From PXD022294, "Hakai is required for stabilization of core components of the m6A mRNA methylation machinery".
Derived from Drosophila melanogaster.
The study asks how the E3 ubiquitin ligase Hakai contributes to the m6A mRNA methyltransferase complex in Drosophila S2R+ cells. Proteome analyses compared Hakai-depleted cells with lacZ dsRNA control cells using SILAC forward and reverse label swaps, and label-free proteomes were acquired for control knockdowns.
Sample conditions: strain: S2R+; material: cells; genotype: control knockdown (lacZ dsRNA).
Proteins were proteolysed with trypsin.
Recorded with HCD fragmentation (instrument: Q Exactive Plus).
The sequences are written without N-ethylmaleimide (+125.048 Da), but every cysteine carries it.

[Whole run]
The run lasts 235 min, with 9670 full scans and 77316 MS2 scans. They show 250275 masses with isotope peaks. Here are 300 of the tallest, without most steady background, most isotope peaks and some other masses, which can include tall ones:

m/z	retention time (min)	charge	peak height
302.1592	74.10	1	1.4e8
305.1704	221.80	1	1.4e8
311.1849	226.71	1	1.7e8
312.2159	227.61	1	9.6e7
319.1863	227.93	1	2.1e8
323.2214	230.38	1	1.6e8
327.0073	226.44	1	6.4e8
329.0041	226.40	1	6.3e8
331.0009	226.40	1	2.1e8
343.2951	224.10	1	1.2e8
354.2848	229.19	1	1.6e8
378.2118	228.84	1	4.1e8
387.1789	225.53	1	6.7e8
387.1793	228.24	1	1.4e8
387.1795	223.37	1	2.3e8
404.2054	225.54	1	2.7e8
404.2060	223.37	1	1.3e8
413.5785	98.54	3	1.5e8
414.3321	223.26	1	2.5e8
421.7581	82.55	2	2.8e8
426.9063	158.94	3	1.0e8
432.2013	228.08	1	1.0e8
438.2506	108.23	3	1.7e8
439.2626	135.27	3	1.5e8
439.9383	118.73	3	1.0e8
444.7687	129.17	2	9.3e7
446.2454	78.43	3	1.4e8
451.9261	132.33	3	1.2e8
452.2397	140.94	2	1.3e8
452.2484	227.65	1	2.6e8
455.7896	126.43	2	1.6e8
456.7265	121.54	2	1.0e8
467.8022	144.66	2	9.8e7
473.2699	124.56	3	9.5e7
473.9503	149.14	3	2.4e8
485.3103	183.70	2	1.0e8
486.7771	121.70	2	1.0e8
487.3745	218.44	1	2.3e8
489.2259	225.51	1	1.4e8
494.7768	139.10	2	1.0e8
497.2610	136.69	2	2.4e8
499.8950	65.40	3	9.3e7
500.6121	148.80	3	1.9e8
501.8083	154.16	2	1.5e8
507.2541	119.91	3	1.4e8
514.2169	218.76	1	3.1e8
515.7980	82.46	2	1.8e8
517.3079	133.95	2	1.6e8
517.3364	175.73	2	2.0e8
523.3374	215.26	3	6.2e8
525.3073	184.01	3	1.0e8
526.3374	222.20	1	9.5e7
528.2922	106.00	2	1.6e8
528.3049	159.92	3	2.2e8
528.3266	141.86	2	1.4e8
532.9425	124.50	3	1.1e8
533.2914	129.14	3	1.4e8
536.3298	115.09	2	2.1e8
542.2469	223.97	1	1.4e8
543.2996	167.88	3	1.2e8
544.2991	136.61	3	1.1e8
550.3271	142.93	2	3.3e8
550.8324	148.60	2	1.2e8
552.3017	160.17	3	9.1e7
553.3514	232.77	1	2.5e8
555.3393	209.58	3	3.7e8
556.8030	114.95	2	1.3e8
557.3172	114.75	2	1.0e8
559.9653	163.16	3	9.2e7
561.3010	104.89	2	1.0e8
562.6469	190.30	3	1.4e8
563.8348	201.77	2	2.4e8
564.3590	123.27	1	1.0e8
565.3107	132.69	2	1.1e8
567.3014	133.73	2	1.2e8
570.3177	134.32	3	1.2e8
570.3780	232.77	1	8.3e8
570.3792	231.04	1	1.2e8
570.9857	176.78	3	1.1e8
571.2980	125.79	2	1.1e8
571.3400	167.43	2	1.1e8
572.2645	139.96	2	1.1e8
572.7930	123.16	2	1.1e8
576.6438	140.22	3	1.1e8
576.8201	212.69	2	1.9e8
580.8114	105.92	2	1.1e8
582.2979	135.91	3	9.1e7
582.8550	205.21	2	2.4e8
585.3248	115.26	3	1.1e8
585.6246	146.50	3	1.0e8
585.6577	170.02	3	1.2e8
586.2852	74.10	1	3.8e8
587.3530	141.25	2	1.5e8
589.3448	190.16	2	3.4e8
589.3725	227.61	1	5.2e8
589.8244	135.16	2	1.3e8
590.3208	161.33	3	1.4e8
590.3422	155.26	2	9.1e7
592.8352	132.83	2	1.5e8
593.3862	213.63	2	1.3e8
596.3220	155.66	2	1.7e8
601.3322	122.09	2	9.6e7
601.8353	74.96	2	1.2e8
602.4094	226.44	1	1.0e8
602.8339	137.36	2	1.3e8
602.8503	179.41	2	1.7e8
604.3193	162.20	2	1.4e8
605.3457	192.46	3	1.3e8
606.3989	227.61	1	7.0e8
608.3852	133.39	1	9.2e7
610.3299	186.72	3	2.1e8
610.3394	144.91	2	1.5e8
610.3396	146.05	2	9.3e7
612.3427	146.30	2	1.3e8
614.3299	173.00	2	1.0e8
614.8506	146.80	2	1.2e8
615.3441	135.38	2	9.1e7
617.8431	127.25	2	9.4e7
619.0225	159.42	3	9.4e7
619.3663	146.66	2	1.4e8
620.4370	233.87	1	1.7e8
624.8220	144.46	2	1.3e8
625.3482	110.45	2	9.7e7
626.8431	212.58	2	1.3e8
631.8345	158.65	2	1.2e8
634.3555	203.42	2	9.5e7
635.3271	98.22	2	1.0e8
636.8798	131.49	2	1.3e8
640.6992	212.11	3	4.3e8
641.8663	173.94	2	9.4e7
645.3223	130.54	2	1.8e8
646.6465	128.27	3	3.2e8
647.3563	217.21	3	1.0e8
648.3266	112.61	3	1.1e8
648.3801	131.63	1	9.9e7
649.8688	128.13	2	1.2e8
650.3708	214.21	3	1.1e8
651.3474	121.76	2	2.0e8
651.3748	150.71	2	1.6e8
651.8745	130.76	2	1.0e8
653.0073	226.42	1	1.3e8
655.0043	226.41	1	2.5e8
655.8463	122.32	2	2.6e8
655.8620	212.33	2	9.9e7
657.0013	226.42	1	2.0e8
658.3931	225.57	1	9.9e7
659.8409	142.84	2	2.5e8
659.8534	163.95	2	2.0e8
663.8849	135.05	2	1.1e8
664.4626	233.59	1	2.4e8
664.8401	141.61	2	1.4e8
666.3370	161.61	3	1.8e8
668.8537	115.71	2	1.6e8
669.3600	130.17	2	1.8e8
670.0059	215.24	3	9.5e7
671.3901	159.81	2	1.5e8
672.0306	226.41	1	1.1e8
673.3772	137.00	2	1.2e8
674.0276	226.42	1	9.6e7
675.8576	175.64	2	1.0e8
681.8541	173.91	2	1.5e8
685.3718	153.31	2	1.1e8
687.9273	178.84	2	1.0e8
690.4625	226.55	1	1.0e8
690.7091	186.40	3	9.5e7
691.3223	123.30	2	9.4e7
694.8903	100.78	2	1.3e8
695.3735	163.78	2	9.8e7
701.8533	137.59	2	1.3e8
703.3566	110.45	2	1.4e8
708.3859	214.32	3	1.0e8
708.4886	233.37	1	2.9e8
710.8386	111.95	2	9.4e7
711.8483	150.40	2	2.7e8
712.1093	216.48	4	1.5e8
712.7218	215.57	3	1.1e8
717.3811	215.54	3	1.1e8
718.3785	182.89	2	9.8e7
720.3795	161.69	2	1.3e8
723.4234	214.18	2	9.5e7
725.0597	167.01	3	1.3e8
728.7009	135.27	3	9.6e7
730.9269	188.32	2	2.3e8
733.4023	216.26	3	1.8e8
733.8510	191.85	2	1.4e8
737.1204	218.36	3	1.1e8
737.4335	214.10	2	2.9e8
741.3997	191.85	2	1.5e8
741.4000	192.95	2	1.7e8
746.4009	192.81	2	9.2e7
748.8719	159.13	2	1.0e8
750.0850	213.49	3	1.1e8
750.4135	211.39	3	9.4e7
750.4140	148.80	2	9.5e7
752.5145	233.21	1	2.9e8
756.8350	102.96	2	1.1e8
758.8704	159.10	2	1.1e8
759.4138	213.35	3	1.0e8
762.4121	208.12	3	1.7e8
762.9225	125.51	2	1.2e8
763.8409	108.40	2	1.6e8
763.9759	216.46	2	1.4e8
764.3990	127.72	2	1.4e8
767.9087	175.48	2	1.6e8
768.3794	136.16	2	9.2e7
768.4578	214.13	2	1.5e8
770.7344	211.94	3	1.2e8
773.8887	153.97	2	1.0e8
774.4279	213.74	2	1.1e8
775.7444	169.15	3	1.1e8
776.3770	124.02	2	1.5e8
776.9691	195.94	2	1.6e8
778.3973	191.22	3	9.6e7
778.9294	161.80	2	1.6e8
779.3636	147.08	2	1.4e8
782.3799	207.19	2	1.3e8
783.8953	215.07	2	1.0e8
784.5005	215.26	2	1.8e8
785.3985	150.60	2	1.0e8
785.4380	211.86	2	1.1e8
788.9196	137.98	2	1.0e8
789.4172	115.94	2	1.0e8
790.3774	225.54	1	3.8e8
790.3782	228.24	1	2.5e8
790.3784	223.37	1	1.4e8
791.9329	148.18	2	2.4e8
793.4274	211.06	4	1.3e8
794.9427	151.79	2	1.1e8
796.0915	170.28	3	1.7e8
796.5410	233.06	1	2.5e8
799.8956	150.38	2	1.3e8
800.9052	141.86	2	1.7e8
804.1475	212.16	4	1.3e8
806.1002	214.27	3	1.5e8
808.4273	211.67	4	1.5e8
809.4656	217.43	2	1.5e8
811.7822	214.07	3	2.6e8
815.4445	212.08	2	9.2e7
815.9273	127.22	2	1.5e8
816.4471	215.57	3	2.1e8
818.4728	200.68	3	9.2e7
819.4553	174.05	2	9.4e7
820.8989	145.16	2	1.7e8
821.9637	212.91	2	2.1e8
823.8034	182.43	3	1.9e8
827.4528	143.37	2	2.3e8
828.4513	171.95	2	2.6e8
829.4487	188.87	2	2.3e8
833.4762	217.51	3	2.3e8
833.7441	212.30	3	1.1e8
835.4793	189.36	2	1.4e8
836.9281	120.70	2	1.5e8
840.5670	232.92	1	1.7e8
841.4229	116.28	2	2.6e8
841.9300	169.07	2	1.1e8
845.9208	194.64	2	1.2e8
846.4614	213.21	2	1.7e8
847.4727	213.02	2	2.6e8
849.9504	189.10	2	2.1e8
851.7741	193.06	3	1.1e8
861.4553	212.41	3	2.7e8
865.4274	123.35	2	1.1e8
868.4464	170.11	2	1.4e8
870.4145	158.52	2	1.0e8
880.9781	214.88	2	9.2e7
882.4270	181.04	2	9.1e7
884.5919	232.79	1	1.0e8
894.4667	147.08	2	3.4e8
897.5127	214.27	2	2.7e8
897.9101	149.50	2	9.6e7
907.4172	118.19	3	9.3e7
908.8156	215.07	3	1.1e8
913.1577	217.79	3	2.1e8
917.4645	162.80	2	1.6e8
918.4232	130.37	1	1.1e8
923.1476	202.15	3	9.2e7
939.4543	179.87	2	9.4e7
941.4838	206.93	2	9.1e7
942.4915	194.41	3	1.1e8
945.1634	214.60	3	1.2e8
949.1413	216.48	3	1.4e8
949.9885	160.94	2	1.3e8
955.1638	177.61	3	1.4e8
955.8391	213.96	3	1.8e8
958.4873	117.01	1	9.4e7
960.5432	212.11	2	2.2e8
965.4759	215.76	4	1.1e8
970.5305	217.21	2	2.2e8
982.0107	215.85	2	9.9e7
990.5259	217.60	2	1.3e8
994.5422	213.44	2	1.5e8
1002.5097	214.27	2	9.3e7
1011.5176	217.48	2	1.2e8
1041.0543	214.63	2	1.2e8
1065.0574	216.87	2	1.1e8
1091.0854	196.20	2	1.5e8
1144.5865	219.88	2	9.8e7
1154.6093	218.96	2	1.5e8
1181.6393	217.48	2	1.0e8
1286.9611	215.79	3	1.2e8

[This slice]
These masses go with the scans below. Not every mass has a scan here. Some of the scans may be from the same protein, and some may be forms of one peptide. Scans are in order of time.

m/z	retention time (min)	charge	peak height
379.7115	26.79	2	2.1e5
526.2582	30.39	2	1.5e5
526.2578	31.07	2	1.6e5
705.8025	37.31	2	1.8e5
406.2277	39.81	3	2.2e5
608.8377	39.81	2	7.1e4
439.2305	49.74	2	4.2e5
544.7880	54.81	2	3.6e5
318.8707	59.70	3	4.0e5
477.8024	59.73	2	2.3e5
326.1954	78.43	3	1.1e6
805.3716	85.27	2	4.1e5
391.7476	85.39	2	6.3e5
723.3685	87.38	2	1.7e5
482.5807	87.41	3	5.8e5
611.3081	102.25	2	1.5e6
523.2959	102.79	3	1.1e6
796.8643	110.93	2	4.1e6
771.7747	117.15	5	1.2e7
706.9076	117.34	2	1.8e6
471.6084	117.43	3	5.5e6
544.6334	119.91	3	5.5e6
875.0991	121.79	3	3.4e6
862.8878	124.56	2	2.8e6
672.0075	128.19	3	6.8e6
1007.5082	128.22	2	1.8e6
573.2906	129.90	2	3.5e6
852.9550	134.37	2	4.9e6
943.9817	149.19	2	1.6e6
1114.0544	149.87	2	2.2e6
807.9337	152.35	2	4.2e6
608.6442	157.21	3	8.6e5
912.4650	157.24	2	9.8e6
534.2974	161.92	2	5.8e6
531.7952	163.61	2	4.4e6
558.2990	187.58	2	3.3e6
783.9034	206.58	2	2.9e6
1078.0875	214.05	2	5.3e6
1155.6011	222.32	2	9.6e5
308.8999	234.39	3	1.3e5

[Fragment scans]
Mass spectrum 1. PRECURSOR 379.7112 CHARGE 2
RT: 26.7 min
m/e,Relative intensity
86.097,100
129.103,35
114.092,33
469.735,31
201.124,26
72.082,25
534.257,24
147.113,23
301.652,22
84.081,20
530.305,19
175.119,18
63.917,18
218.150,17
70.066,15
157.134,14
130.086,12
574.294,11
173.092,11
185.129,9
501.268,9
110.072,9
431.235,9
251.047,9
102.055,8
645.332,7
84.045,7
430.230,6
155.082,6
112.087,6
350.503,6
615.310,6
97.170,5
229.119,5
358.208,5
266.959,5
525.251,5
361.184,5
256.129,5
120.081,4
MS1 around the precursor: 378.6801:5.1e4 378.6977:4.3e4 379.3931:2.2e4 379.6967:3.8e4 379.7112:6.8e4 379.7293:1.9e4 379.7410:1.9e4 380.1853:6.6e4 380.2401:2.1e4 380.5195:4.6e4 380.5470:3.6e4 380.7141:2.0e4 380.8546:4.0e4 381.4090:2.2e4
Peak labels: V immonium (72.082); E-18 immonium (84.045); L/I immonium (86.097); E immonium (102.055); R-17 immonium (112.087); a2 (157.134); y1 (175.119); b2 (185.129); y3 (361.184); y5 (574.294); y6 (645.332)
Match: LANVEGR - 95%
Source protein: GTPase activating protein and centrosome-associated, isoform B (GAPcenA, A8JNN5)

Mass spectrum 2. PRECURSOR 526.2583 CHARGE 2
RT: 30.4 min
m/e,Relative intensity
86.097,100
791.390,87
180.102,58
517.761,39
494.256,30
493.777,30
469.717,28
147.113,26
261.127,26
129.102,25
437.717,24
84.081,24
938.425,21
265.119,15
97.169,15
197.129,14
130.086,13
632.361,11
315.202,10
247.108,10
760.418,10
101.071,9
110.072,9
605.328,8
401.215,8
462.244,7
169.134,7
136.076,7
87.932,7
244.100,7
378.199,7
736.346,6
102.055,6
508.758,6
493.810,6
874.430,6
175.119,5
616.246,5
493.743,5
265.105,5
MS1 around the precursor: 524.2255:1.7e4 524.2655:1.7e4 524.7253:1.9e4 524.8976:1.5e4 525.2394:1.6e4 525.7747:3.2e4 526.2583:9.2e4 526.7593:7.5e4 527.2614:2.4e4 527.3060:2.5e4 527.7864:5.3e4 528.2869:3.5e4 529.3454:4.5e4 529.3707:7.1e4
Peak labels: K-17 immonium (84.081); L/I immonium (86.097); E immonium (102.055); y1-18 (129.102); y1-17 (130.086); y1 (147.113); b2-64 (197.129); b2 (261.127); y4 (378.199); y9-64^2 (437.717); y9^2 (469.717); precursor-64^2 (494.256); y6 (605.328); y8 (791.390); y9-64 (874.430); y9 (938.425)
Match: IM[Oxidation]GELNSGSK - 90%
Source protein: GTPase activating protein and centrosome-associated, isoform B (GAPcenA, A8JNN5)

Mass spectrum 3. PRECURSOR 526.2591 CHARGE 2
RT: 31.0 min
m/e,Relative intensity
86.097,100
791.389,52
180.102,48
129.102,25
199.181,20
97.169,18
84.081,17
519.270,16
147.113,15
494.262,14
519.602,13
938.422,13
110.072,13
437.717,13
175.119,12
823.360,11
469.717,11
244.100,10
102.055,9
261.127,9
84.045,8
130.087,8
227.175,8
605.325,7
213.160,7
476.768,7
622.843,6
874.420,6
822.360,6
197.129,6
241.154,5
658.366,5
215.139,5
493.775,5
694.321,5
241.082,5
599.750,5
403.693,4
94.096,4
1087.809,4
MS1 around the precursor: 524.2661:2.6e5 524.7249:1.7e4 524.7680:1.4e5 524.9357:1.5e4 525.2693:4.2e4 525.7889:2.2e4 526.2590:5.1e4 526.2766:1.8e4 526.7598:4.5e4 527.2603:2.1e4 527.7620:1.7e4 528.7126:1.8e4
Same precursor as scan 2. The peaks in common include scan 2's b2, y1, y6, y8, y9 and y9^2.
Peak labels: E-18 immonium (84.045); K-17 immonium (84.081); L/I immonium (86.097); E immonium (102.055); y1-18 (129.102); y1-17 (130.087); y1 (147.113); b2-64 (197.129); b2 (261.127); y9-64^2 (437.717); y9^2 (469.717); precursor-64^2 (494.262); y6 (605.325); y8 (791.389); y9-64 (874.420); y9 (938.422)
Match: IM[Oxidation]GELNSGSK - 70%
Source protein: GTPase activating protein and centrosome-associated, isoform B (GAPcenA, A8JNN5), if the peptide is right

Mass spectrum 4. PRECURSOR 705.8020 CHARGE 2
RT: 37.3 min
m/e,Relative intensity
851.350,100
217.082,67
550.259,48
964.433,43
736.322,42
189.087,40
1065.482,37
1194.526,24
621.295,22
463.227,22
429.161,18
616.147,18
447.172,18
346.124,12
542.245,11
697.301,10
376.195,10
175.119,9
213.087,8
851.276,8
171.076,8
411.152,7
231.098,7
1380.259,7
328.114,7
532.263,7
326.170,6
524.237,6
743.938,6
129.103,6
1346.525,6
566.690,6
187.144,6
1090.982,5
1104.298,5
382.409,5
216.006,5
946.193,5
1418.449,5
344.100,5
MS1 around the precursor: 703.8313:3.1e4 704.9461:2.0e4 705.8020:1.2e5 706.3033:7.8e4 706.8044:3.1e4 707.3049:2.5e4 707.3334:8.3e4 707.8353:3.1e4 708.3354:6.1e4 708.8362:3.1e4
Peak labels: y1 (175.119); a2 (189.087); int(ET-18) (213.087); b2 (217.082); int(ET) (231.098); b3-18 (328.114); b3 (346.124); y3 (376.195); b4-18 (429.161); b4 (447.172); y4 (463.227); y10-18^2 (524.237); b5-18 (542.245); y5 (550.259); y6 (621.295); y7 (736.322); y8 (851.350); y9 (964.433); y10 (1065.482); y11 (1194.526)
Match: SEETLDDASSSNR - 99%
Source protein: GTPase activating protein and centrosome-associated, isoform B (GAPcenA, A8JNN5)

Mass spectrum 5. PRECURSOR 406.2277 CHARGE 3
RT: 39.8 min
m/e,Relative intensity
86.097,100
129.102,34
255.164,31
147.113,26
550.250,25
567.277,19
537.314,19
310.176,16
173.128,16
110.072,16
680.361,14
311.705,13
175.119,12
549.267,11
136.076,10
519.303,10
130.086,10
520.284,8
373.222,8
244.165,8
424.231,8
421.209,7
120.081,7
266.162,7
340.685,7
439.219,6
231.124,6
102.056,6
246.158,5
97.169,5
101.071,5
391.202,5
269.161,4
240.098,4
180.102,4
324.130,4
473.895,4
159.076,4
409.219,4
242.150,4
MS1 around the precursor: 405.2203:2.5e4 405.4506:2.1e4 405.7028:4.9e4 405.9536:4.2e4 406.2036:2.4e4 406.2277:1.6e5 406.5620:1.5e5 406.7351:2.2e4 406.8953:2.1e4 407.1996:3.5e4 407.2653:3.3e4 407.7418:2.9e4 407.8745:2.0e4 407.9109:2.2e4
Peak labels: L/I immonium (86.097); Q immonium (101.071); E immonium (102.056); H immonium (110.072); y1-18 (129.102); y1-17 (130.086); Y immonium (136.076); y1 (147.113); int(TG) (159.076); int(IQ) (242.150); b2 (266.162); b5^2 (269.161); y2 (310.176); y5^2 (340.685); int(HTGI) (409.219); y3-18 (421.209); b4 (424.231); y3 (439.219); b5-18 (519.303); b5-17 (520.284); b5 (537.314); y4-18 (549.267); y4-17 (550.250); y4 (567.277); y5 (680.361)
Match: KHTGIIQEYK - 99%
Source protein: GTPase activating protein and centrosome-associated, isoform B (GAPcenA, A8JNN5)

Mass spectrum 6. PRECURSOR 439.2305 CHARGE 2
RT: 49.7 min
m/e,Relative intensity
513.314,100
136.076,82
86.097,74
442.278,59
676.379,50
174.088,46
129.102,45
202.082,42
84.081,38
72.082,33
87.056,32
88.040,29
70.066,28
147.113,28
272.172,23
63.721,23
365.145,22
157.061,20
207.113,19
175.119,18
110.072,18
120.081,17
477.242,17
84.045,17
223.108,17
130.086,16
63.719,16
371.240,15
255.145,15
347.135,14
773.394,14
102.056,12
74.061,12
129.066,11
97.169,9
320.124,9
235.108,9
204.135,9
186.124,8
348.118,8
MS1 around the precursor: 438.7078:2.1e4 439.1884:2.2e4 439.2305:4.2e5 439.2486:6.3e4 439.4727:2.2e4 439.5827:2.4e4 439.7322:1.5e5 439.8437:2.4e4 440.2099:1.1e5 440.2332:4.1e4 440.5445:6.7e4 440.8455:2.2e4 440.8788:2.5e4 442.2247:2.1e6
Peak labels: P immonium (70.066); V immonium (72.082); a1 (87.056); Y immonium (136.076); a2 (174.088); y1 (175.119); b2 (202.082); int(YA-28) (207.113); int(YA) (235.108); y2-17 (255.145); y2 (272.172); b3-18 (347.135); b3-17 (348.118); b3 (365.145); y3 (371.240); y4 (442.278); y5 (513.314); y6 (676.379)
Match: NSYAAVPR - 99%
Source protein: GTPase activating protein and centrosome-associated, isoform B (GAPcenA, A8JNN5)

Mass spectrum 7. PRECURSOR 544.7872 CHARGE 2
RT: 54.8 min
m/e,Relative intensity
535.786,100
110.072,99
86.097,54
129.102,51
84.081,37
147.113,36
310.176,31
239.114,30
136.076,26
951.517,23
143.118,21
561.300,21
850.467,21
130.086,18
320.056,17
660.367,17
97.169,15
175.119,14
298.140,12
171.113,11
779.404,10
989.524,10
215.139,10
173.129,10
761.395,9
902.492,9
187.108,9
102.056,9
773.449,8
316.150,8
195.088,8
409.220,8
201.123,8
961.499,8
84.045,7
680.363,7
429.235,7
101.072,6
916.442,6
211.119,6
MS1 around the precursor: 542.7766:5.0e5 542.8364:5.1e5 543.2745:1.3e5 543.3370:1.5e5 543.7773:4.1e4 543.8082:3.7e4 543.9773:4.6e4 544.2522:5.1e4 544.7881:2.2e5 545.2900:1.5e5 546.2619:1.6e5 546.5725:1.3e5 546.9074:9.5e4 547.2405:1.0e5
Against scan 5, the neutral mass is about 128.10 Da lighter. Shared peaks include that scan's y1, y2 and y5. Moved by the same mass: scan 5's b5 to 409.220 (b4 here).
Peak labels: E-18 immonium (84.045); K-17 immonium (84.081); L/I immonium (86.097); Q immonium (101.072); E immonium (102.056); H immonium (110.072); y1-18 (129.102); y1-17 (130.086); Y immonium (136.076); int(GI-28) (143.118); y1 (147.113); int(GI) (171.113); a2 (211.119); b2 (239.114); y2 (310.176); b4 (409.220); precursor-18^2 (535.786); y5 (680.363); b7-18 (761.395); b7 (779.404); y7 (850.467); y8 (951.517)
Match: HTGIIQEYK - 90%
Source protein: GTPase activating protein and centrosome-associated, isoform B (GAPcenA, A8JNN5)

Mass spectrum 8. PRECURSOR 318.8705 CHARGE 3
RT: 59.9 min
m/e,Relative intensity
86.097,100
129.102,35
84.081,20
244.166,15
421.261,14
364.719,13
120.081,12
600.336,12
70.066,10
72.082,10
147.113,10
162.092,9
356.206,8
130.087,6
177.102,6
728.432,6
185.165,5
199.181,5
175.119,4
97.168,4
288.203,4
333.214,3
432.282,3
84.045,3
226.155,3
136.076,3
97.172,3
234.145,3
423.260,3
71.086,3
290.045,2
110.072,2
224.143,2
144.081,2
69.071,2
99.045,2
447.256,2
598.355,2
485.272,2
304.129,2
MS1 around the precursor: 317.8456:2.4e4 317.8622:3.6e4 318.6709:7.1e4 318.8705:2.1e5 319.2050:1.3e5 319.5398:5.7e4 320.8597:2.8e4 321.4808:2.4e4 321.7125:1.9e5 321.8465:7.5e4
Peak labels: P immonium (70.066); Q-17 immonium (84.045); K-17 immonium (84.081); L/I immonium (86.097); y1-18 (129.102); y1-17 (130.087); y1 (147.113); a2 (199.181); y2-18 (226.155); y2 (244.166); y6-17^2 (356.206); y6^2 (364.719); y7^2 (421.261); int(IKDQ) (485.272); b5 (598.355); y5 (600.336); y6 (728.432)
Match: LIKDQLPK - 98%
Source protein: GTPase activating protein and centrosome-associated, isoform B (GAPcenA, A8JNN5)

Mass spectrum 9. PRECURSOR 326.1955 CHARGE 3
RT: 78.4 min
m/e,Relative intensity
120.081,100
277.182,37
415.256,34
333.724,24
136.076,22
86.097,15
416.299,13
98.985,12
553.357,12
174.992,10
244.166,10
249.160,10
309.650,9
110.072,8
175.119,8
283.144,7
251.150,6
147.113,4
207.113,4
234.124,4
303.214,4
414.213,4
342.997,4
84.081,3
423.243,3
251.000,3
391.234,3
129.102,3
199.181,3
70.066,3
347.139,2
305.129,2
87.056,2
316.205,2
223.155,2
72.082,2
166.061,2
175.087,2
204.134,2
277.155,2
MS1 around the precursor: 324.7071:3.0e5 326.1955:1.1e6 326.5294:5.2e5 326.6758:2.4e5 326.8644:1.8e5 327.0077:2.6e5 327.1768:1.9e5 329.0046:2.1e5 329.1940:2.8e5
Peak labels: K-17 immonium (84.081); L/I immonium (86.097); H immonium (110.072); F immonium (120.081); Y immonium (136.076); y1 (175.119); int(LH-28) (223.155); int(YL-28) (249.160); int(LH) (251.150); int(YL) (277.155); y4^2 (277.182); a2 (283.144); y2 (303.214); y5^2 (333.724); int(YLH) (414.213); y6^2 (415.256); y3 (416.299); y4 (553.357)
Match: FYLHLKR - 99%
Source protein: GTPase activating protein and centrosome-associated, isoform B (GAPcenA, A8JNN5)

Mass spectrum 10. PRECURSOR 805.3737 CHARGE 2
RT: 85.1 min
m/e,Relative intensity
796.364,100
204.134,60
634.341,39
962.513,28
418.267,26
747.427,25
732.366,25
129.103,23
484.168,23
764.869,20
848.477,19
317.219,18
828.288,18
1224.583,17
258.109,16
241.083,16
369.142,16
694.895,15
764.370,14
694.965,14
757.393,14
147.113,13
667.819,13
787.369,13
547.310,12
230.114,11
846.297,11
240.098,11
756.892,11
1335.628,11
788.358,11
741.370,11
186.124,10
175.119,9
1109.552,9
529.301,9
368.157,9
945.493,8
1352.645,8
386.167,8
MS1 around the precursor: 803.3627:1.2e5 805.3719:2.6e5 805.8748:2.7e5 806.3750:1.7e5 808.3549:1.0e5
Peak labels: y1-18 (129.103); y1 (147.113); y2-18 (186.124); y2 (204.134); a2 (230.114); b2-18 (240.098); b2-17 (241.083); b2 (258.109); y3 (317.219); b3-18 (368.157); b3-17 (369.142); b3 (386.167); y4 (418.267); b4-17 (484.168); y5-18 (529.301); y5 (547.310); y6 (634.341); y12-18^2 (667.819); y7 (747.427); precursor-18^2 (796.364); b7-17 (846.297); y8 (848.477); y9-17 (945.493); y9 (962.513); y10 (1109.552); y11 (1224.583); y12 (1352.645)
Match: QEQDM[Oxidation]NTLSETLGK - 99%
Source protein: GTPase activating protein and centrosome-associated, isoform B (GAPcenA, A8JNN5)

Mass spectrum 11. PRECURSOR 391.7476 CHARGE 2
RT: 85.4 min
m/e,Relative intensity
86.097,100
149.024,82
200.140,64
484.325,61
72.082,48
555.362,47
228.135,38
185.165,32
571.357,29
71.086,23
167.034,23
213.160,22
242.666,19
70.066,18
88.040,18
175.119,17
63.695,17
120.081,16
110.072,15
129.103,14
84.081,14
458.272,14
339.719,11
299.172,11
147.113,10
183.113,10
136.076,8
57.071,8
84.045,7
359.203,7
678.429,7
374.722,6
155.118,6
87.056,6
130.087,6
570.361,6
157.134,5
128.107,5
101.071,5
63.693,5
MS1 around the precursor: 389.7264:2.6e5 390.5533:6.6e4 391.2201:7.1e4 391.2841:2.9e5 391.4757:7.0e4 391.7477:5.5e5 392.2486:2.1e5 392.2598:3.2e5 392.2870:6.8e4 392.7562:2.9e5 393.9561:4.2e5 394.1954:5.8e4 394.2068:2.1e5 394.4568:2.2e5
Peak labels: P immonium (70.066); V immonium (72.082); L/I immonium (86.097); a1 (87.056); y1 (175.119); int(LV-28) (185.165); a2 (200.140); int(LV) (213.160); b2 (228.135); y4^2 (242.666); b3 (299.172); y4 (484.325); y5 (555.362)
Match: NLAPLVR - 80%
Source protein: GTPase activating protein and centrosome-associated, isoform B (GAPcenA, A8JNN5), if the peptide is right

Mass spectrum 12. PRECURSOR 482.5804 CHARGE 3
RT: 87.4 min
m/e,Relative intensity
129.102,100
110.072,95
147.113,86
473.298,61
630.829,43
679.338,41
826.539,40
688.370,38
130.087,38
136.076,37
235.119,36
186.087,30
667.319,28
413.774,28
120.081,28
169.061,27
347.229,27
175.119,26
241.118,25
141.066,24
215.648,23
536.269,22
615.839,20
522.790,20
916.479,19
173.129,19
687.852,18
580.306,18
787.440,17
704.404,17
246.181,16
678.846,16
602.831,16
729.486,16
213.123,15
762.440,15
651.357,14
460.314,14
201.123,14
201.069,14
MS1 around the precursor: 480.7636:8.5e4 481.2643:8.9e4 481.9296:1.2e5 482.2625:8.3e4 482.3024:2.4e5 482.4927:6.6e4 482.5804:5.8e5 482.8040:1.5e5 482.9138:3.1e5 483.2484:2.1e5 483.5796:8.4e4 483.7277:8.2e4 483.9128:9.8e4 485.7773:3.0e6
Peak labels: y1-18 (129.102); y1-17 (130.087); y1 (147.113); b2-17 (169.061); b2 (186.087); y2 (246.181); y3 (347.229); y4 (460.314); y8^2 (522.790); y9^2 (580.306); y10^2 (630.829); y11-18^2 (678.846); y11-17^2 (679.338); y11^2 (687.852); y5 (688.370); y6 (787.440); y7 (916.479)
Match: ANTDKEVCITVK - 99%
Source protein: GTPase activating protein and centrosome-associated, isoform B (GAPcenA, A8JNN5)

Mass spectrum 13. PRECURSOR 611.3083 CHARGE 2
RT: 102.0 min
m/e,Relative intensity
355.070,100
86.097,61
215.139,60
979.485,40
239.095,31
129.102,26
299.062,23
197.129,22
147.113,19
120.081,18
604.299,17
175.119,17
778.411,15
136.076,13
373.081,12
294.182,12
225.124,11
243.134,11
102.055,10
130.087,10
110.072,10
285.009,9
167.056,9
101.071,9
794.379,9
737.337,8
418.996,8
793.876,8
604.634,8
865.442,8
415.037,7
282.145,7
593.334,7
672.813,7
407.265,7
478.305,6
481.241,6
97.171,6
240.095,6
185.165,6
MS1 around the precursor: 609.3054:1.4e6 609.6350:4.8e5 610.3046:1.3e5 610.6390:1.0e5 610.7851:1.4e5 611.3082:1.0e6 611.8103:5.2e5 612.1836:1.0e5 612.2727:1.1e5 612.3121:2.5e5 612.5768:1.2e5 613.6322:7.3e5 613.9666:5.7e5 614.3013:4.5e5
Peak labels: L/I immonium (86.097); Q immonium (101.071); a1 (102.055); F immonium (120.081); y1-18 (129.102); y1-17 (130.087); y1 (147.113); a2 (215.139); b2-18 (225.124); b2 (243.134); b3-18 (282.145); y2 (294.182); y3 (407.265); y4 (478.305); y10-18^2 (481.241); y5 (593.334); y7 (778.411); y8 (865.442); y10 (979.485)
Match: EIGGSGQDALFK - 99%
Source protein: GTPase activating protein and centrosome-associated, isoform B (GAPcenA, A8JNN5)

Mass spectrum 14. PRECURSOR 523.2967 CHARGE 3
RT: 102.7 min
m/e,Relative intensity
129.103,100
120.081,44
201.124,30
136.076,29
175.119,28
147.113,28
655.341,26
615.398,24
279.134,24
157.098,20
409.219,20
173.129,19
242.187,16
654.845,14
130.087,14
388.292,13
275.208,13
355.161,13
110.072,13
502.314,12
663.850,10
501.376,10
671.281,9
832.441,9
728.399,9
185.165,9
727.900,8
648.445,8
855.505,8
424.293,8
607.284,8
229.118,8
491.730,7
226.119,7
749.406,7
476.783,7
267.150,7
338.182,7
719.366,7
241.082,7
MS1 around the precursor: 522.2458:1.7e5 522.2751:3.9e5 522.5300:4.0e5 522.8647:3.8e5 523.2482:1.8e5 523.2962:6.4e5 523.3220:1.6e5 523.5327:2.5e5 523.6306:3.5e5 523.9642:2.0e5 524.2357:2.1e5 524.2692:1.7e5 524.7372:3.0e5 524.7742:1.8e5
Peak labels: F immonium (120.081); y1-18 (129.103); y1-17 (130.087); Y immonium (136.076); y1 (147.113); b2 (242.187); y2 (275.208); y3 (388.292); y4 (501.376); y5 (648.445); y10-18^2 (654.845); y10-17^2 (655.341); y10^2 (663.850); y11^2 (727.900); y11^2+i (728.399)
Match: LKQYEEEFLLKK - 99%
Source protein: GTPase activating protein and centrosome-associated, isoform B (GAPcenA, A8JNN5)

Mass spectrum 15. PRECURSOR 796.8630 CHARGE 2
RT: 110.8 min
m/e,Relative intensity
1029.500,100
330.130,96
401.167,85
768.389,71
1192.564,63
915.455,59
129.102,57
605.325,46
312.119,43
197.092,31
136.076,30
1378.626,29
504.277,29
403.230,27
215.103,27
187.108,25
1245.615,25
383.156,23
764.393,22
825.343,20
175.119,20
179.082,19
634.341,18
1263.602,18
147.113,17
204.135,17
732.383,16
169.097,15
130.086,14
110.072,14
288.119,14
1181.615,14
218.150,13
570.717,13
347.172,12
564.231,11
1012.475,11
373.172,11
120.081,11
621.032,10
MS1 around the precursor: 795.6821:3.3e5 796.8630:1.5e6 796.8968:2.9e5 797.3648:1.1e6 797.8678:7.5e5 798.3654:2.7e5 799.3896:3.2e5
Compared with scan 10, the neutral mass is about 17.02 Da lighter. The peaks in common include scan 10's y1, y2 and y6.
Peak labels: y1-18 (129.102); y1-17 (130.086); y1 (147.113); y2-17 (187.108); y2 (204.135); y6 (634.341)
Match: [Gln->pyro-Glu]-QEQDM[Oxidation]NTLSETLGK - 60%
Source protein: GTPase activating protein and centrosome-associated, isoform B (GAPcenA, A8JNN5), if the peptide is right

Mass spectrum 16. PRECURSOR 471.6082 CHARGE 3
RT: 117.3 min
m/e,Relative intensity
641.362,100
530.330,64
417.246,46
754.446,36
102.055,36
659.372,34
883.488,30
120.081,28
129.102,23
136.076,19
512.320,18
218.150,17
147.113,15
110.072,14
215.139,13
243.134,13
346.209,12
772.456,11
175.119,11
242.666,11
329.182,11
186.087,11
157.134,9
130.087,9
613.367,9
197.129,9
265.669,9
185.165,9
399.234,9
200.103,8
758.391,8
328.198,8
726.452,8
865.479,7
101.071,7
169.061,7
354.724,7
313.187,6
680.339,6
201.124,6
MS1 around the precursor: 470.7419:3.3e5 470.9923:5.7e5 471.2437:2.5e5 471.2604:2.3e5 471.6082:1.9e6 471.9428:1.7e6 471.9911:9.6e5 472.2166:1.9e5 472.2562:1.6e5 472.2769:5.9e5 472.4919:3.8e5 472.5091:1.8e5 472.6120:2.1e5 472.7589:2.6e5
Peak labels: Q immonium (101.071); E immonium (102.055); y1-18 (129.102); y1-17 (130.087); y1 (147.113); int(AQ) (200.103); y2-17 (201.124); int(EL-28) (215.139); y2 (218.150); int(EL) (243.134); y5^2 (265.669); int(LAQ) (313.187); y3-18 (328.198); y3-17 (329.182); y3 (346.209); b3 (399.234); y4 (417.246); b4 (512.320); y5 (530.330); a5 (613.367); b5 (641.362); y6 (659.372); a6 (726.452); b6 (754.446); y7 (772.456); b7-18 (865.479); b7 (883.488)
Match: IRELELELAQAK - 99%
Source protein: GTPase activating protein and centrosome-associated, isoform B (GAPcenA, A8JNN5)

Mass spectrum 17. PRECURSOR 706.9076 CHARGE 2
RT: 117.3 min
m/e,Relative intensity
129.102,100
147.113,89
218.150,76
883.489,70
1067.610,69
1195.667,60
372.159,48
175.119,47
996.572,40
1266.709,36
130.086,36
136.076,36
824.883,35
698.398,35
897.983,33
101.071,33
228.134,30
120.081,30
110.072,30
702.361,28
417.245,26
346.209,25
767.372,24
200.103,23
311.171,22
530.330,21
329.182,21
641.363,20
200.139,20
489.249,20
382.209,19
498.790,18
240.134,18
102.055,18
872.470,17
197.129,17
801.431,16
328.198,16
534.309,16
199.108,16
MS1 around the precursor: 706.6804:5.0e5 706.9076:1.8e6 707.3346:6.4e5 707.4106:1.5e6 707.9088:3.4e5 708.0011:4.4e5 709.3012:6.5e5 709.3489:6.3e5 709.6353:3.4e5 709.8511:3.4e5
Same neutral mass as scan 16, at another charge and at about the same time. Shared peaks include scan 16's b5, b7, y1, y2, y3, y4 and y5.
Peak labels: Q immonium (101.071); E immonium (102.055); y1-18 (129.102); y1-17 (130.086); y1 (147.113); int(AQ) (200.103); y2-18 (200.139); y2 (218.150); y3-18 (328.198); y3-17 (329.182); y3 (346.209); b3-17 (382.209); y4 (417.245); b8^2 (498.790); y5 (530.330); b9^2 (534.309); b5 (641.363); precursor-17^2 (698.398); b7 (883.489); b8 (996.572); b9 (1067.610); b10 (1195.667); b11 (1266.709)
Match: IRELELELAQAK - 99%
Source protein: GTPase activating protein and centrosome-associated, isoform B (GAPcenA, A8JNN5)

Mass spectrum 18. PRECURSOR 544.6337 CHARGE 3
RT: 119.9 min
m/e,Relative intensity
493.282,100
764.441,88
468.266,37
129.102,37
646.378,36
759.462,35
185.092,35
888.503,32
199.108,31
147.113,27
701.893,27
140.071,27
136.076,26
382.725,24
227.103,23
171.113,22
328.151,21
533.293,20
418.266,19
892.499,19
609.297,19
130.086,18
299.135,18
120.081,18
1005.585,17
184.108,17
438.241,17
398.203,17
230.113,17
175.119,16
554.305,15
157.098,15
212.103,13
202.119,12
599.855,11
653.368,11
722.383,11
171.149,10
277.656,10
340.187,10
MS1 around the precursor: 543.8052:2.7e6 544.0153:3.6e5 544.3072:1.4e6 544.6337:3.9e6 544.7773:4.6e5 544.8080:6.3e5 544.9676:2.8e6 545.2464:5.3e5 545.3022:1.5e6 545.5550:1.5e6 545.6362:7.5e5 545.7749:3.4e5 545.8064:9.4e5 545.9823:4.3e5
Peak labels: y1 (175.119); a2 (202.119); b2-18 (212.103); b2 (230.113); y4^2 (277.656); int(PSN) (299.135); y6^2 (382.725); int(PSNV) (398.203); y7-17^2 (438.241); y12^3 (468.266); y4 (554.305); b6-18 (609.297); y11^2 (653.368); y12^2 (701.893); b7-18 (722.383); y6 (764.441); y7 (892.499); y8 (1005.585)
Match: QTPSNVLQPLHIER - 99%
Source protein: GTPase activating protein and centrosome-associated, isoform B (GAPcenA, A8JNN5)
Likely interfering peptide: TPEILDSALK/2 at m/z 543.81, with y1 (147.113); b2 (199.108); b3 (328.151); y4 (418.266); y5 (533.293); y6 (646.378); y7 (759.462); y8 (888.503)

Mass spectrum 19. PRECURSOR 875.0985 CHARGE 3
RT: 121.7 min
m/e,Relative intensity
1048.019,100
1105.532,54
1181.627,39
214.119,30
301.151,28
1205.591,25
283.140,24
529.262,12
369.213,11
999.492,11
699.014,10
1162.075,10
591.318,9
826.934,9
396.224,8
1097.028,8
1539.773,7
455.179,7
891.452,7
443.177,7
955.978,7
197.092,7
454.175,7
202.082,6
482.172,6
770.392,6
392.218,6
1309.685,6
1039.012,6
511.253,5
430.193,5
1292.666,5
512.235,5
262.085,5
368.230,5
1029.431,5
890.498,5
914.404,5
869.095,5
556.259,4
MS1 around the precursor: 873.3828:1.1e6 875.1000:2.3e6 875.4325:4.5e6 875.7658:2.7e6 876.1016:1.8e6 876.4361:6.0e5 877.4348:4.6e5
Peak labels: b2-17 (197.092); int(NS) (202.082); b2 (214.119); b3-18 (283.140); b3 (301.151); b4-18 (396.224); int(NSID) (430.193); int(PSEE) (443.177); b5-18 (511.253); b5-17 (512.235); b5 (529.262); int(PSEEI) (556.259); y11^2 (591.318); y14^2 (770.392); y15^2 (826.934); precursor-18^3 (869.095); y8 (890.498); y16^2 (891.452); y17^2 (955.978); y18^2 (999.492); y19-18^2 (1039.012); y19^2 (1048.019); y20-17^2 (1097.028); y20^2 (1105.532); y21^2 (1162.075); y11 (1181.627); y22^2 (1205.591); y12-17 (1292.666); y12 (1309.685); y14 (1539.773)
Match: VNSIDPSEEITEQPGHQQSSSLLK - 99%
Source protein: GTPase activating protein and centrosome-associated, isoform B (GAPcenA, A8JNN5)

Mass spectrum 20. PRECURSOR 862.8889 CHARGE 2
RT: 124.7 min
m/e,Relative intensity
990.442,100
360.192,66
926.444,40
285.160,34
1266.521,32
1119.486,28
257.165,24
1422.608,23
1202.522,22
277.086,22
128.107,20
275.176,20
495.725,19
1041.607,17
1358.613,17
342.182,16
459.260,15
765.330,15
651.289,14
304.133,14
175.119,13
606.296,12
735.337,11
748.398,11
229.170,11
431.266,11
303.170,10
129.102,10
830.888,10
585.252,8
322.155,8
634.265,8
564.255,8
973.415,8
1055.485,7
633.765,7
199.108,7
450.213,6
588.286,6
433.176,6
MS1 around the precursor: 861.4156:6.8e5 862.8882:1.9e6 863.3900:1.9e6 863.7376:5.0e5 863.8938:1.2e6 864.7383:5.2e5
Peak labels: none
Match: none found

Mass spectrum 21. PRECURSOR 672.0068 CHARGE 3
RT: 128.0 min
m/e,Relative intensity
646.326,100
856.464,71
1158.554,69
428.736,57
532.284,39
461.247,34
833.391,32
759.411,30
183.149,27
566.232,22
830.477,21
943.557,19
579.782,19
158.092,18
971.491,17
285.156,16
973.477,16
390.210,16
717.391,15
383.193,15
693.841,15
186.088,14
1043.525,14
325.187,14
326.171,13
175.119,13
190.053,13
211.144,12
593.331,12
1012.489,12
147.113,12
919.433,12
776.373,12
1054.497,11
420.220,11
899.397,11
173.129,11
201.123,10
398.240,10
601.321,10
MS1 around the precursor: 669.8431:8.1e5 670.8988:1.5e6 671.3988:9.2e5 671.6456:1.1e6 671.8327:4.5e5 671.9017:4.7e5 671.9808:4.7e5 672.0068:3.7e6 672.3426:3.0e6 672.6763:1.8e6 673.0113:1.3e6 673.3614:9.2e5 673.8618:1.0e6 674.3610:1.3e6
Peak labels: a2 (158.092); y1 (175.119); int(PL-28) (183.149); b2 (186.088); int(PL) (211.144); int(PLN) (325.187); int(PLD) (326.171); int(GPLD) (383.193); y3 (390.210); y8-17^2 (420.220); y8^2 (428.736); y4 (461.247); y5 (532.284); b5 (566.232); b11^2 (579.782); int(PLGPLD) (593.331); y6 (646.326); y7 (759.411); b7 (776.373); b8 (833.391); y8 (856.464); y9 (971.491); b10 (1043.525); b11 (1158.554)
Match: NANEHPLGPLDPLNAASQR - 99%
Source protein: GTPase activating protein and centrosome-associated, isoform B (GAPcenA, A8JNN5)

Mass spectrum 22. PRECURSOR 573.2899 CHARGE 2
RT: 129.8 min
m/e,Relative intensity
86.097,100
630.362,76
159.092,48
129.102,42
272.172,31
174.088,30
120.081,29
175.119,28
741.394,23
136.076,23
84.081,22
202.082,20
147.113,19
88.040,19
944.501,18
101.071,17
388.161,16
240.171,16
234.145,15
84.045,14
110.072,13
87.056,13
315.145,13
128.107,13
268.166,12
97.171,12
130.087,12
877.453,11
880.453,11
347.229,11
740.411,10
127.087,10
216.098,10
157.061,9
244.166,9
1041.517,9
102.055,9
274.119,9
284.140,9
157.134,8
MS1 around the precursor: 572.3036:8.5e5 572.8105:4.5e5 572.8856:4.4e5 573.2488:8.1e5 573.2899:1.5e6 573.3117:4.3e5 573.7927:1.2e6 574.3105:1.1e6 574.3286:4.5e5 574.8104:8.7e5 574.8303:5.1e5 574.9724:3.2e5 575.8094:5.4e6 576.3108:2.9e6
Peak labels: Q-17 immonium (84.045); K-17 immonium (84.081); L/I immonium (86.097); a1 (87.056); Q immonium (101.071); y1-18 (129.102); y1-17 (130.087); y1 (147.113); W immonium (159.092); a2 (174.088); b2 (202.082); y2 (234.145); int(SW) (274.119); int(PW) (284.140); int(WQ) (315.145); y3 (347.229); b3 (388.161); y5 (630.362); y6-18 (740.411); y6-17 (741.394); y7 (944.501)
Match: NSWQPWLSK - 99%
Source protein: GTPase activating protein and centrosome-associated, isoform B (GAPcenA, A8JNN5)

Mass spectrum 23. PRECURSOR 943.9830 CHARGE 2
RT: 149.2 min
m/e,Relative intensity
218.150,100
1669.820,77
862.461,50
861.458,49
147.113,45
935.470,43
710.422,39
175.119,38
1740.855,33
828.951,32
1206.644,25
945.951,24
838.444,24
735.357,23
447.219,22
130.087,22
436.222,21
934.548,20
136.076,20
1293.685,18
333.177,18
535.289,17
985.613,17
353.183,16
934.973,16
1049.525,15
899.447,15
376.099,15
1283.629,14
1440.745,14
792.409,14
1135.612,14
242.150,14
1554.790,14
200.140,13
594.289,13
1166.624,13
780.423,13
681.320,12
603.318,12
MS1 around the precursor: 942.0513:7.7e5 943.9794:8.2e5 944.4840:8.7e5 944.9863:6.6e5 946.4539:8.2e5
Peak labels: y1-17 (130.087); y1 (147.113); y2-18 (200.140); y2 (218.150); int(LQ) (242.150); y3 (333.177); b3 (353.183); b4-18 (436.222); y4 (447.219); b5-18 (535.289); y5 (594.289); y11^2 (603.318); y6 (681.320); b7 (838.444); precursor-18^2 (934.973); precursor-17^2 (935.470); y10 (1049.525); b10 (1135.612); b11 (1206.644); b12 (1293.685); b13 (1440.745); b14 (1554.790); b15 (1669.820); b16 (1740.855)
Match: [Gln->pyro-Glu]-QLQTVERPSLASFNDAK - 99%
Source protein: LD41958p (Wdfy2, Q9VKW1)

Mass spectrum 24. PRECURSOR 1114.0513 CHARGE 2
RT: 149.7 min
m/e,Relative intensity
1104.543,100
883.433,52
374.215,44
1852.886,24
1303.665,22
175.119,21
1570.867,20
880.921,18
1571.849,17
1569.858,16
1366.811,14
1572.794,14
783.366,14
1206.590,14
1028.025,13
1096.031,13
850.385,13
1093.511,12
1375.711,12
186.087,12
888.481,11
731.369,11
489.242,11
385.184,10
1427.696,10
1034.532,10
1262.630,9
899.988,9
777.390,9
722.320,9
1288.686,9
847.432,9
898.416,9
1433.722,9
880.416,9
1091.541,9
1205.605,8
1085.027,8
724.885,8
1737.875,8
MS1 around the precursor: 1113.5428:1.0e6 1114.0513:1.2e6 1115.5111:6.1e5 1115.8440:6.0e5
Peak labels: y1 (175.119); b6 (722.320); y7 (847.432); b7 (850.385); precursor-17^2 (1104.543); y11 (1262.630); y12 (1375.711); y15-17 (1737.875)
Match: NQDLNHQLSNTLSELQTNR as its M+2 isotope - 80%
Source protein: GTPase activating protein and centrosome-associated, isoform B (GAPcenA, A8JNN5), if the peptide is right

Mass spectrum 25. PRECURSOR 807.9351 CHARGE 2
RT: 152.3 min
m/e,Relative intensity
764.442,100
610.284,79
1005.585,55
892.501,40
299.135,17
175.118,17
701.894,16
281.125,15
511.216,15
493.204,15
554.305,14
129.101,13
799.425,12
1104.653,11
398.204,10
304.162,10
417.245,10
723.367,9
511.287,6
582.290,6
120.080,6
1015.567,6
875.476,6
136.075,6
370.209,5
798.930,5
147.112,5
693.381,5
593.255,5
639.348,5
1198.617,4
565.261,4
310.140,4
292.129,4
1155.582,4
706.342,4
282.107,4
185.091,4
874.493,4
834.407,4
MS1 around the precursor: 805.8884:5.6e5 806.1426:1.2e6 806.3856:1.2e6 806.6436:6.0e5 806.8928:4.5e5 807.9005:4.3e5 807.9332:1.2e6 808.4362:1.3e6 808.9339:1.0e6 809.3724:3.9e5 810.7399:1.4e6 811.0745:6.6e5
Against scan 18, this peptide measures about 17.02 Da lighter. The peaks in common include scan 18's y1, y4, y6, y7, y8 and y12^2.
Peak labels: y1 (175.118); a2 (185.091); int(PSN-18) (281.125); b3-18 (292.129); int(PSN) (299.135); y2 (304.162); b3 (310.140); int(PSNV) (398.204); y3 (417.245); b5-18 (493.204); b5 (511.216); int(PSNVL) (511.287); y4 (554.305); a6 (582.290); b6-17 (593.255); b6 (610.284); int(PSNVLQ) (639.348); y12-17^2 (693.381); y12^2 (701.894); b7-17 (706.342); b7 (723.367); y6 (764.442); precursor-18^2 (798.930); precursor-17^2 (799.425); b8-17 (834.407); y7-18 (874.493); y7-17 (875.476); y7 (892.501); y8 (1005.585); y9 (1104.653); b11 (1198.617)
Match: [Gln->pyro-Glu]-QTPSNVLQPLHIER - 99%
Source protein: GTPase activating protein and centrosome-associated, isoform B (GAPcenA, A8JNN5)

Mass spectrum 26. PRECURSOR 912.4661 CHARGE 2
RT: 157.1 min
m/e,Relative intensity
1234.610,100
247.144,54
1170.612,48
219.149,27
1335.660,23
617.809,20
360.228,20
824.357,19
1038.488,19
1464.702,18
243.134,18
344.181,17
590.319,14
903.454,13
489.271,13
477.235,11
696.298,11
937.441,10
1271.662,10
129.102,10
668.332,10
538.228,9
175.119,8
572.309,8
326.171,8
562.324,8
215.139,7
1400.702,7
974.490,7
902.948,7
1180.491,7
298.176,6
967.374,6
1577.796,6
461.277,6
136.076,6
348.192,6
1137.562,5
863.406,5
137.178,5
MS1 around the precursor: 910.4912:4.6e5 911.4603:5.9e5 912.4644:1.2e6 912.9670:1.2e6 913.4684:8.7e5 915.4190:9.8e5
Peak labels: y1 (175.119); int(TI) (215.139); a2 (219.149); int(IE) (243.134); b2 (247.144); int(TPV) (298.176); int(IET-18) (326.171); int(IET) (344.181); b3 (360.228); a4 (461.277); b4 (489.271); y4 (538.228); a5 (562.324); b5-18 (572.309); b5 (590.319); y11^2 (617.809); y12^2 (668.332); y6 (696.298); y7 (824.357); precursor-18^2 (903.454); y8 (937.441); y9-64 (974.490); y9 (1038.488); y10 (1137.562); y11-64 (1170.612); y11 (1234.610); y12-64 (1271.662); y12 (1335.660); y13-64 (1400.702); y13 (1464.702); y14 (1577.796)
Match: FVIETPVTIQSASEM[Oxidation]R - 99%
Source protein: GTPase activating protein and centrosome-associated, isoform B (GAPcenA, A8JNN5)

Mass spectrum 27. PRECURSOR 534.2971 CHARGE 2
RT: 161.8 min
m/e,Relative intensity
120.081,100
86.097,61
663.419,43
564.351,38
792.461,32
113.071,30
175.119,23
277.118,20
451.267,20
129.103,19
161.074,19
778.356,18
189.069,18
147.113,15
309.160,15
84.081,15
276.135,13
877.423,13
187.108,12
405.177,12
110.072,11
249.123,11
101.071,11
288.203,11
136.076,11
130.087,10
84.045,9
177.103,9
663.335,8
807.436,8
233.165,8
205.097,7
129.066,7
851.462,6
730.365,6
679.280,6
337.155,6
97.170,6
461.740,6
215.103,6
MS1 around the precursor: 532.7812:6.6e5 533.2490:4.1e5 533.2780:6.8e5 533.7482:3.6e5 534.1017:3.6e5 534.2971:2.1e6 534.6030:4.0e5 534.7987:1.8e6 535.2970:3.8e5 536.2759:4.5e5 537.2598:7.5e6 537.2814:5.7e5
Peak labels: E-18 immonium (84.045); L/I immonium (86.097); a2 (101.071); F immonium (120.081); b2 (129.066); Y immonium (136.076); y1 (175.119); int(GF-28) (177.103); int(GF) (205.097); int(FE-28) (249.123); b3 (276.135); int(FE) (277.118); y2 (288.203); b4 (405.177); y3 (451.267); y4 (564.351); y5 (663.419); y6 (792.461)
Match: AGFEVLYLR - 99%
Source protein: GTPase activating protein and centrosome-associated, isoform B (GAPcenA, A8JNN5)

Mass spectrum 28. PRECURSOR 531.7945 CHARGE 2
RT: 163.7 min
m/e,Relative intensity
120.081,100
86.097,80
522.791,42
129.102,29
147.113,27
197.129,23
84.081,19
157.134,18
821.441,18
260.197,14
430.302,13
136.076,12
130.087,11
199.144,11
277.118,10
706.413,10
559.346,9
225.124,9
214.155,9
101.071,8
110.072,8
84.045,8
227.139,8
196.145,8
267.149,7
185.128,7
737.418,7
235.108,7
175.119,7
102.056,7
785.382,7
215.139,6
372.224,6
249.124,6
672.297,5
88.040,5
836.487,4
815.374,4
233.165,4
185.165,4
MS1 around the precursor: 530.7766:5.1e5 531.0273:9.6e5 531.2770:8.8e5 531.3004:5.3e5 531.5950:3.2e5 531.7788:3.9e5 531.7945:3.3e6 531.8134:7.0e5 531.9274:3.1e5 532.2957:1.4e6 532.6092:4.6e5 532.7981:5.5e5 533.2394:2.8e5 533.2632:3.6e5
Peak labels: E-18 immonium (84.045); K-17 immonium (84.081); L/I immonium (86.097); D immonium (88.040); a1 (101.071); E immonium (102.056); F immonium (120.081); y1-18 (129.102); y1-17 (130.087); y1 (147.113); a2 (214.155); b2-17 (225.124); int(FE-28) (249.124); y2 (260.197); int(FE) (277.118); y4 (430.302); precursor-18^2 (522.791); y5 (559.346); b6-18 (672.297); y6 (706.413); b7-18 (785.382); y7 (821.441)
Match: QLDFEGILK - 99%
Source protein: GTPase activating protein and centrosome-associated, isoform B (GAPcenA, A8JNN5)

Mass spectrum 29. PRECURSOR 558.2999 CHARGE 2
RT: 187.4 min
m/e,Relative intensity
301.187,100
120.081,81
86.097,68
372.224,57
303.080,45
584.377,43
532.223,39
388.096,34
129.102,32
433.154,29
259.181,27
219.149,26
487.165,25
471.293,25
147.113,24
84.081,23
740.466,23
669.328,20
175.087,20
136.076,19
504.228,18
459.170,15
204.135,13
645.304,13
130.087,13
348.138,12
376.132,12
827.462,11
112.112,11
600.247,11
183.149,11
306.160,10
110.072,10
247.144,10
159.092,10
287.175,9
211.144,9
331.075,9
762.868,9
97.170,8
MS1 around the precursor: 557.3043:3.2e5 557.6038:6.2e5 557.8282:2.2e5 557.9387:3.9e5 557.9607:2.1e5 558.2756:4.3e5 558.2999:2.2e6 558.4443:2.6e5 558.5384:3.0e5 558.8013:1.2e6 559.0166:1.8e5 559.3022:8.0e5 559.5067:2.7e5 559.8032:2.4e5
Peak labels: K-17 immonium (84.081); L/I immonium (86.097); F immonium (120.081); y1-18 (129.102); y1-17 (130.087); y1 (147.113); y2 (204.135); y3 (301.187); a2 (348.138); y4 (372.224); b2 (376.132); b3 (433.154); y5 (471.293); a4 (504.228); b4 (532.223); y6 (584.377); b5 (645.304); y8 (740.466)
Match: CFGVLVAPGK - 99%
Source protein: GTPase activating protein and centrosome-associated, isoform B (GAPcenA, A8JNN5)

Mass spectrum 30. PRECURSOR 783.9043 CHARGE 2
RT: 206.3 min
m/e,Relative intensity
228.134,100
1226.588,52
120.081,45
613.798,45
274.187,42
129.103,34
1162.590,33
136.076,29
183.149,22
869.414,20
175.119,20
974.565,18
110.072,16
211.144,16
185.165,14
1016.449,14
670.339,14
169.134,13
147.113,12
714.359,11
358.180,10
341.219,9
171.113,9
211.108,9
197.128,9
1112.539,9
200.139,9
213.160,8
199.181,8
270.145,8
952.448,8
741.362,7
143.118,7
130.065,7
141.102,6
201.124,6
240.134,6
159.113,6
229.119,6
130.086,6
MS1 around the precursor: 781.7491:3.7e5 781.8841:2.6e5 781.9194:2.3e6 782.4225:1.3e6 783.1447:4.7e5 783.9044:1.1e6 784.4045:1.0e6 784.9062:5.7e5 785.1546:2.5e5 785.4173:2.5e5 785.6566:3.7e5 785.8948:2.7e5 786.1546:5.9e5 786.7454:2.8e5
Peak labels: F immonium (120.081); y1 (175.119); int(IP-28) (183.149); a2 (200.139); b2-17 (211.108); int(IP) (211.144); b2 (228.134); y2 (274.187); b3 (341.219); int(PIM[Oxidation]) (358.180); y10^2 (613.798); y11^2 (670.339); y7 (869.414); y8-64 (952.448); y8 (1016.449); y10-64 (1162.590); y10 (1226.588)
Match: INIPIM[Oxidation]GFEFDVR - 99%
Source protein: LD41958p (Wdfy2, Q9VKW1)

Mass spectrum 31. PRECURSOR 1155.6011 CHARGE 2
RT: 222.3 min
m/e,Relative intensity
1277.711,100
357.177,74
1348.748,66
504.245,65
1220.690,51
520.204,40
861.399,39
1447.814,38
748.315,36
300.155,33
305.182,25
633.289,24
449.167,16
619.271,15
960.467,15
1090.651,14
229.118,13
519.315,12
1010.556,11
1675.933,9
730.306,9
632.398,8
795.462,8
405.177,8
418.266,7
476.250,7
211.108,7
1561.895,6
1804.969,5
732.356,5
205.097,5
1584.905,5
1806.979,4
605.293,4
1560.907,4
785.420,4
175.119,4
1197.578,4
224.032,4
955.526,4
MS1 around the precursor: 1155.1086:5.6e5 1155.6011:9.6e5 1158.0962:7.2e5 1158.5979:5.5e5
Peak labels: none
Match: none found

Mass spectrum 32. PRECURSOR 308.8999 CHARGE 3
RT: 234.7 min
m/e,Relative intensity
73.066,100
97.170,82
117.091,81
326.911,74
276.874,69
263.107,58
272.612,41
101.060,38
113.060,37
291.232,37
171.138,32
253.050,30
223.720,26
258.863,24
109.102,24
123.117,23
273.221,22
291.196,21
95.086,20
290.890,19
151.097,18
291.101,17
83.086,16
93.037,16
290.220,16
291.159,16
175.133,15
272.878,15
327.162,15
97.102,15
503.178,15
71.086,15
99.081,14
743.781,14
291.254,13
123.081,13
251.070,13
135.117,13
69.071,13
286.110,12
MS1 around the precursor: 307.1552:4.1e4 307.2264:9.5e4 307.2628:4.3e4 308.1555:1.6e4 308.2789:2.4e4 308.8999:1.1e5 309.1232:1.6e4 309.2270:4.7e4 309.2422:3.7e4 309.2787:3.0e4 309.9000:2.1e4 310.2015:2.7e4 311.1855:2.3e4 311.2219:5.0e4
Peak labels: none
Match: no confident match

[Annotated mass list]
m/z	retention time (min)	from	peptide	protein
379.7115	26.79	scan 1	LANVEGR	GAPcenA
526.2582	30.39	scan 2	IM[Oxidation]GELNSGSK	GAPcenA
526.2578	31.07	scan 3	IM[Oxidation]GELNSGSK (uncertain)	GAPcenA, if the peptide is right
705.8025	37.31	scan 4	SEETLDDASSSNR	GAPcenA
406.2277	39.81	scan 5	KHTGIIQEYK	GAPcenA
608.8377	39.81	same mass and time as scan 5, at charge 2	KHTGIIQEYK	GAPcenA
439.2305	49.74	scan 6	NSYAAVPR	GAPcenA
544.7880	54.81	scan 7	HTGIIQEYK	GAPcenA
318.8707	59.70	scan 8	LIKDQLPK	GAPcenA
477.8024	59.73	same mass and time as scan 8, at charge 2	LIKDQLPK	GAPcenA
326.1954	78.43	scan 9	FYLHLKR	GAPcenA
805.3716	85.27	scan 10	QEQDM[Oxidation]NTLSETLGK	GAPcenA
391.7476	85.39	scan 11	NLAPLVR (uncertain)	GAPcenA, if the peptide is right
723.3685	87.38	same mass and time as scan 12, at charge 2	ANTDKEVCITVK	GAPcenA
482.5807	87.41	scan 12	ANTDKEVCITVK	GAPcenA
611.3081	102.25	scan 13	EIGGSGQDALFK	GAPcenA
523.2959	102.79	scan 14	LKQYEEEFLLKK	GAPcenA
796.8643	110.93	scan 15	[Gln->pyro-Glu]-QEQDM[Oxidation]NTLSETLGK (uncertain)	GAPcenA, if the peptide is right
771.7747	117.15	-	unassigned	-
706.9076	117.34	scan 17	IRELELELAQAK	GAPcenA
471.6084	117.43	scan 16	IRELELELAQAK	GAPcenA
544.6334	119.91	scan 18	QTPSNVLQPLHIER	GAPcenA
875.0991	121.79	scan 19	VNSIDPSEEITEQPGHQQSSSLLK	GAPcenA
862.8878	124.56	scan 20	unassigned	-
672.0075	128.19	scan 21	NANEHPLGPLDPLNAASQR	GAPcenA
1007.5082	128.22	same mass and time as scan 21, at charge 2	NANEHPLGPLDPLNAASQR	GAPcenA
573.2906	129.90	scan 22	NSWQPWLSK	GAPcenA
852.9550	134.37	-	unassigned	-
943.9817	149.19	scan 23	[Gln->pyro-Glu]-QLQTVERPSLASFNDAK	Wdfy2
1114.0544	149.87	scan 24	NQDLNHQLSNTLSELQTNR as its M+2 isotope (uncertain)	GAPcenA, if the peptide is right
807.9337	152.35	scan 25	[Gln->pyro-Glu]-QTPSNVLQPLHIER	GAPcenA
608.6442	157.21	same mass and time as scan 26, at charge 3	FVIETPVTIQSASEM[Oxidation]R	GAPcenA
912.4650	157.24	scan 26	FVIETPVTIQSASEM[Oxidation]R	GAPcenA
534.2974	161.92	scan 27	AGFEVLYLR	GAPcenA
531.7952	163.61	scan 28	QLDFEGILK	GAPcenA
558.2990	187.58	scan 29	CFGVLVAPGK	GAPcenA
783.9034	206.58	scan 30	INIPIM[Oxidation]GFEFDVR	Wdfy2
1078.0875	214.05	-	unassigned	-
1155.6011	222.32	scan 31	unassigned	-
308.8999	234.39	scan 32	unassigned	-

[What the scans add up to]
- Scans 1, 2, 4, 5, 6, 7, 8, 9, 10, 12, 13, 14, 16, 17, 18, 19, 21, 22, 25, 26, 27, 28 and 29: 21 peptides of GTPase activating protein and centrosome-associated, isoform B (GAPcenA, A8JNN5). These scans cover residues 148-160, 229-238, 376-383, 392-427, 510-525, 540-546, 554-577, 666-672, 709-720, 773-781, 788-795, 860-868, 899-910, 958-967, 973-986, 1024-1054 and 1083-1091 of its 1194 residues. Scans 3, 11, 15 and 24 may belong here too.
- Scans 23 and 30: 2 peptides of LD41958p (Wdfy2, Q9VKW1). These scans cover residues 338-350 and 358-374 of its 408 residues.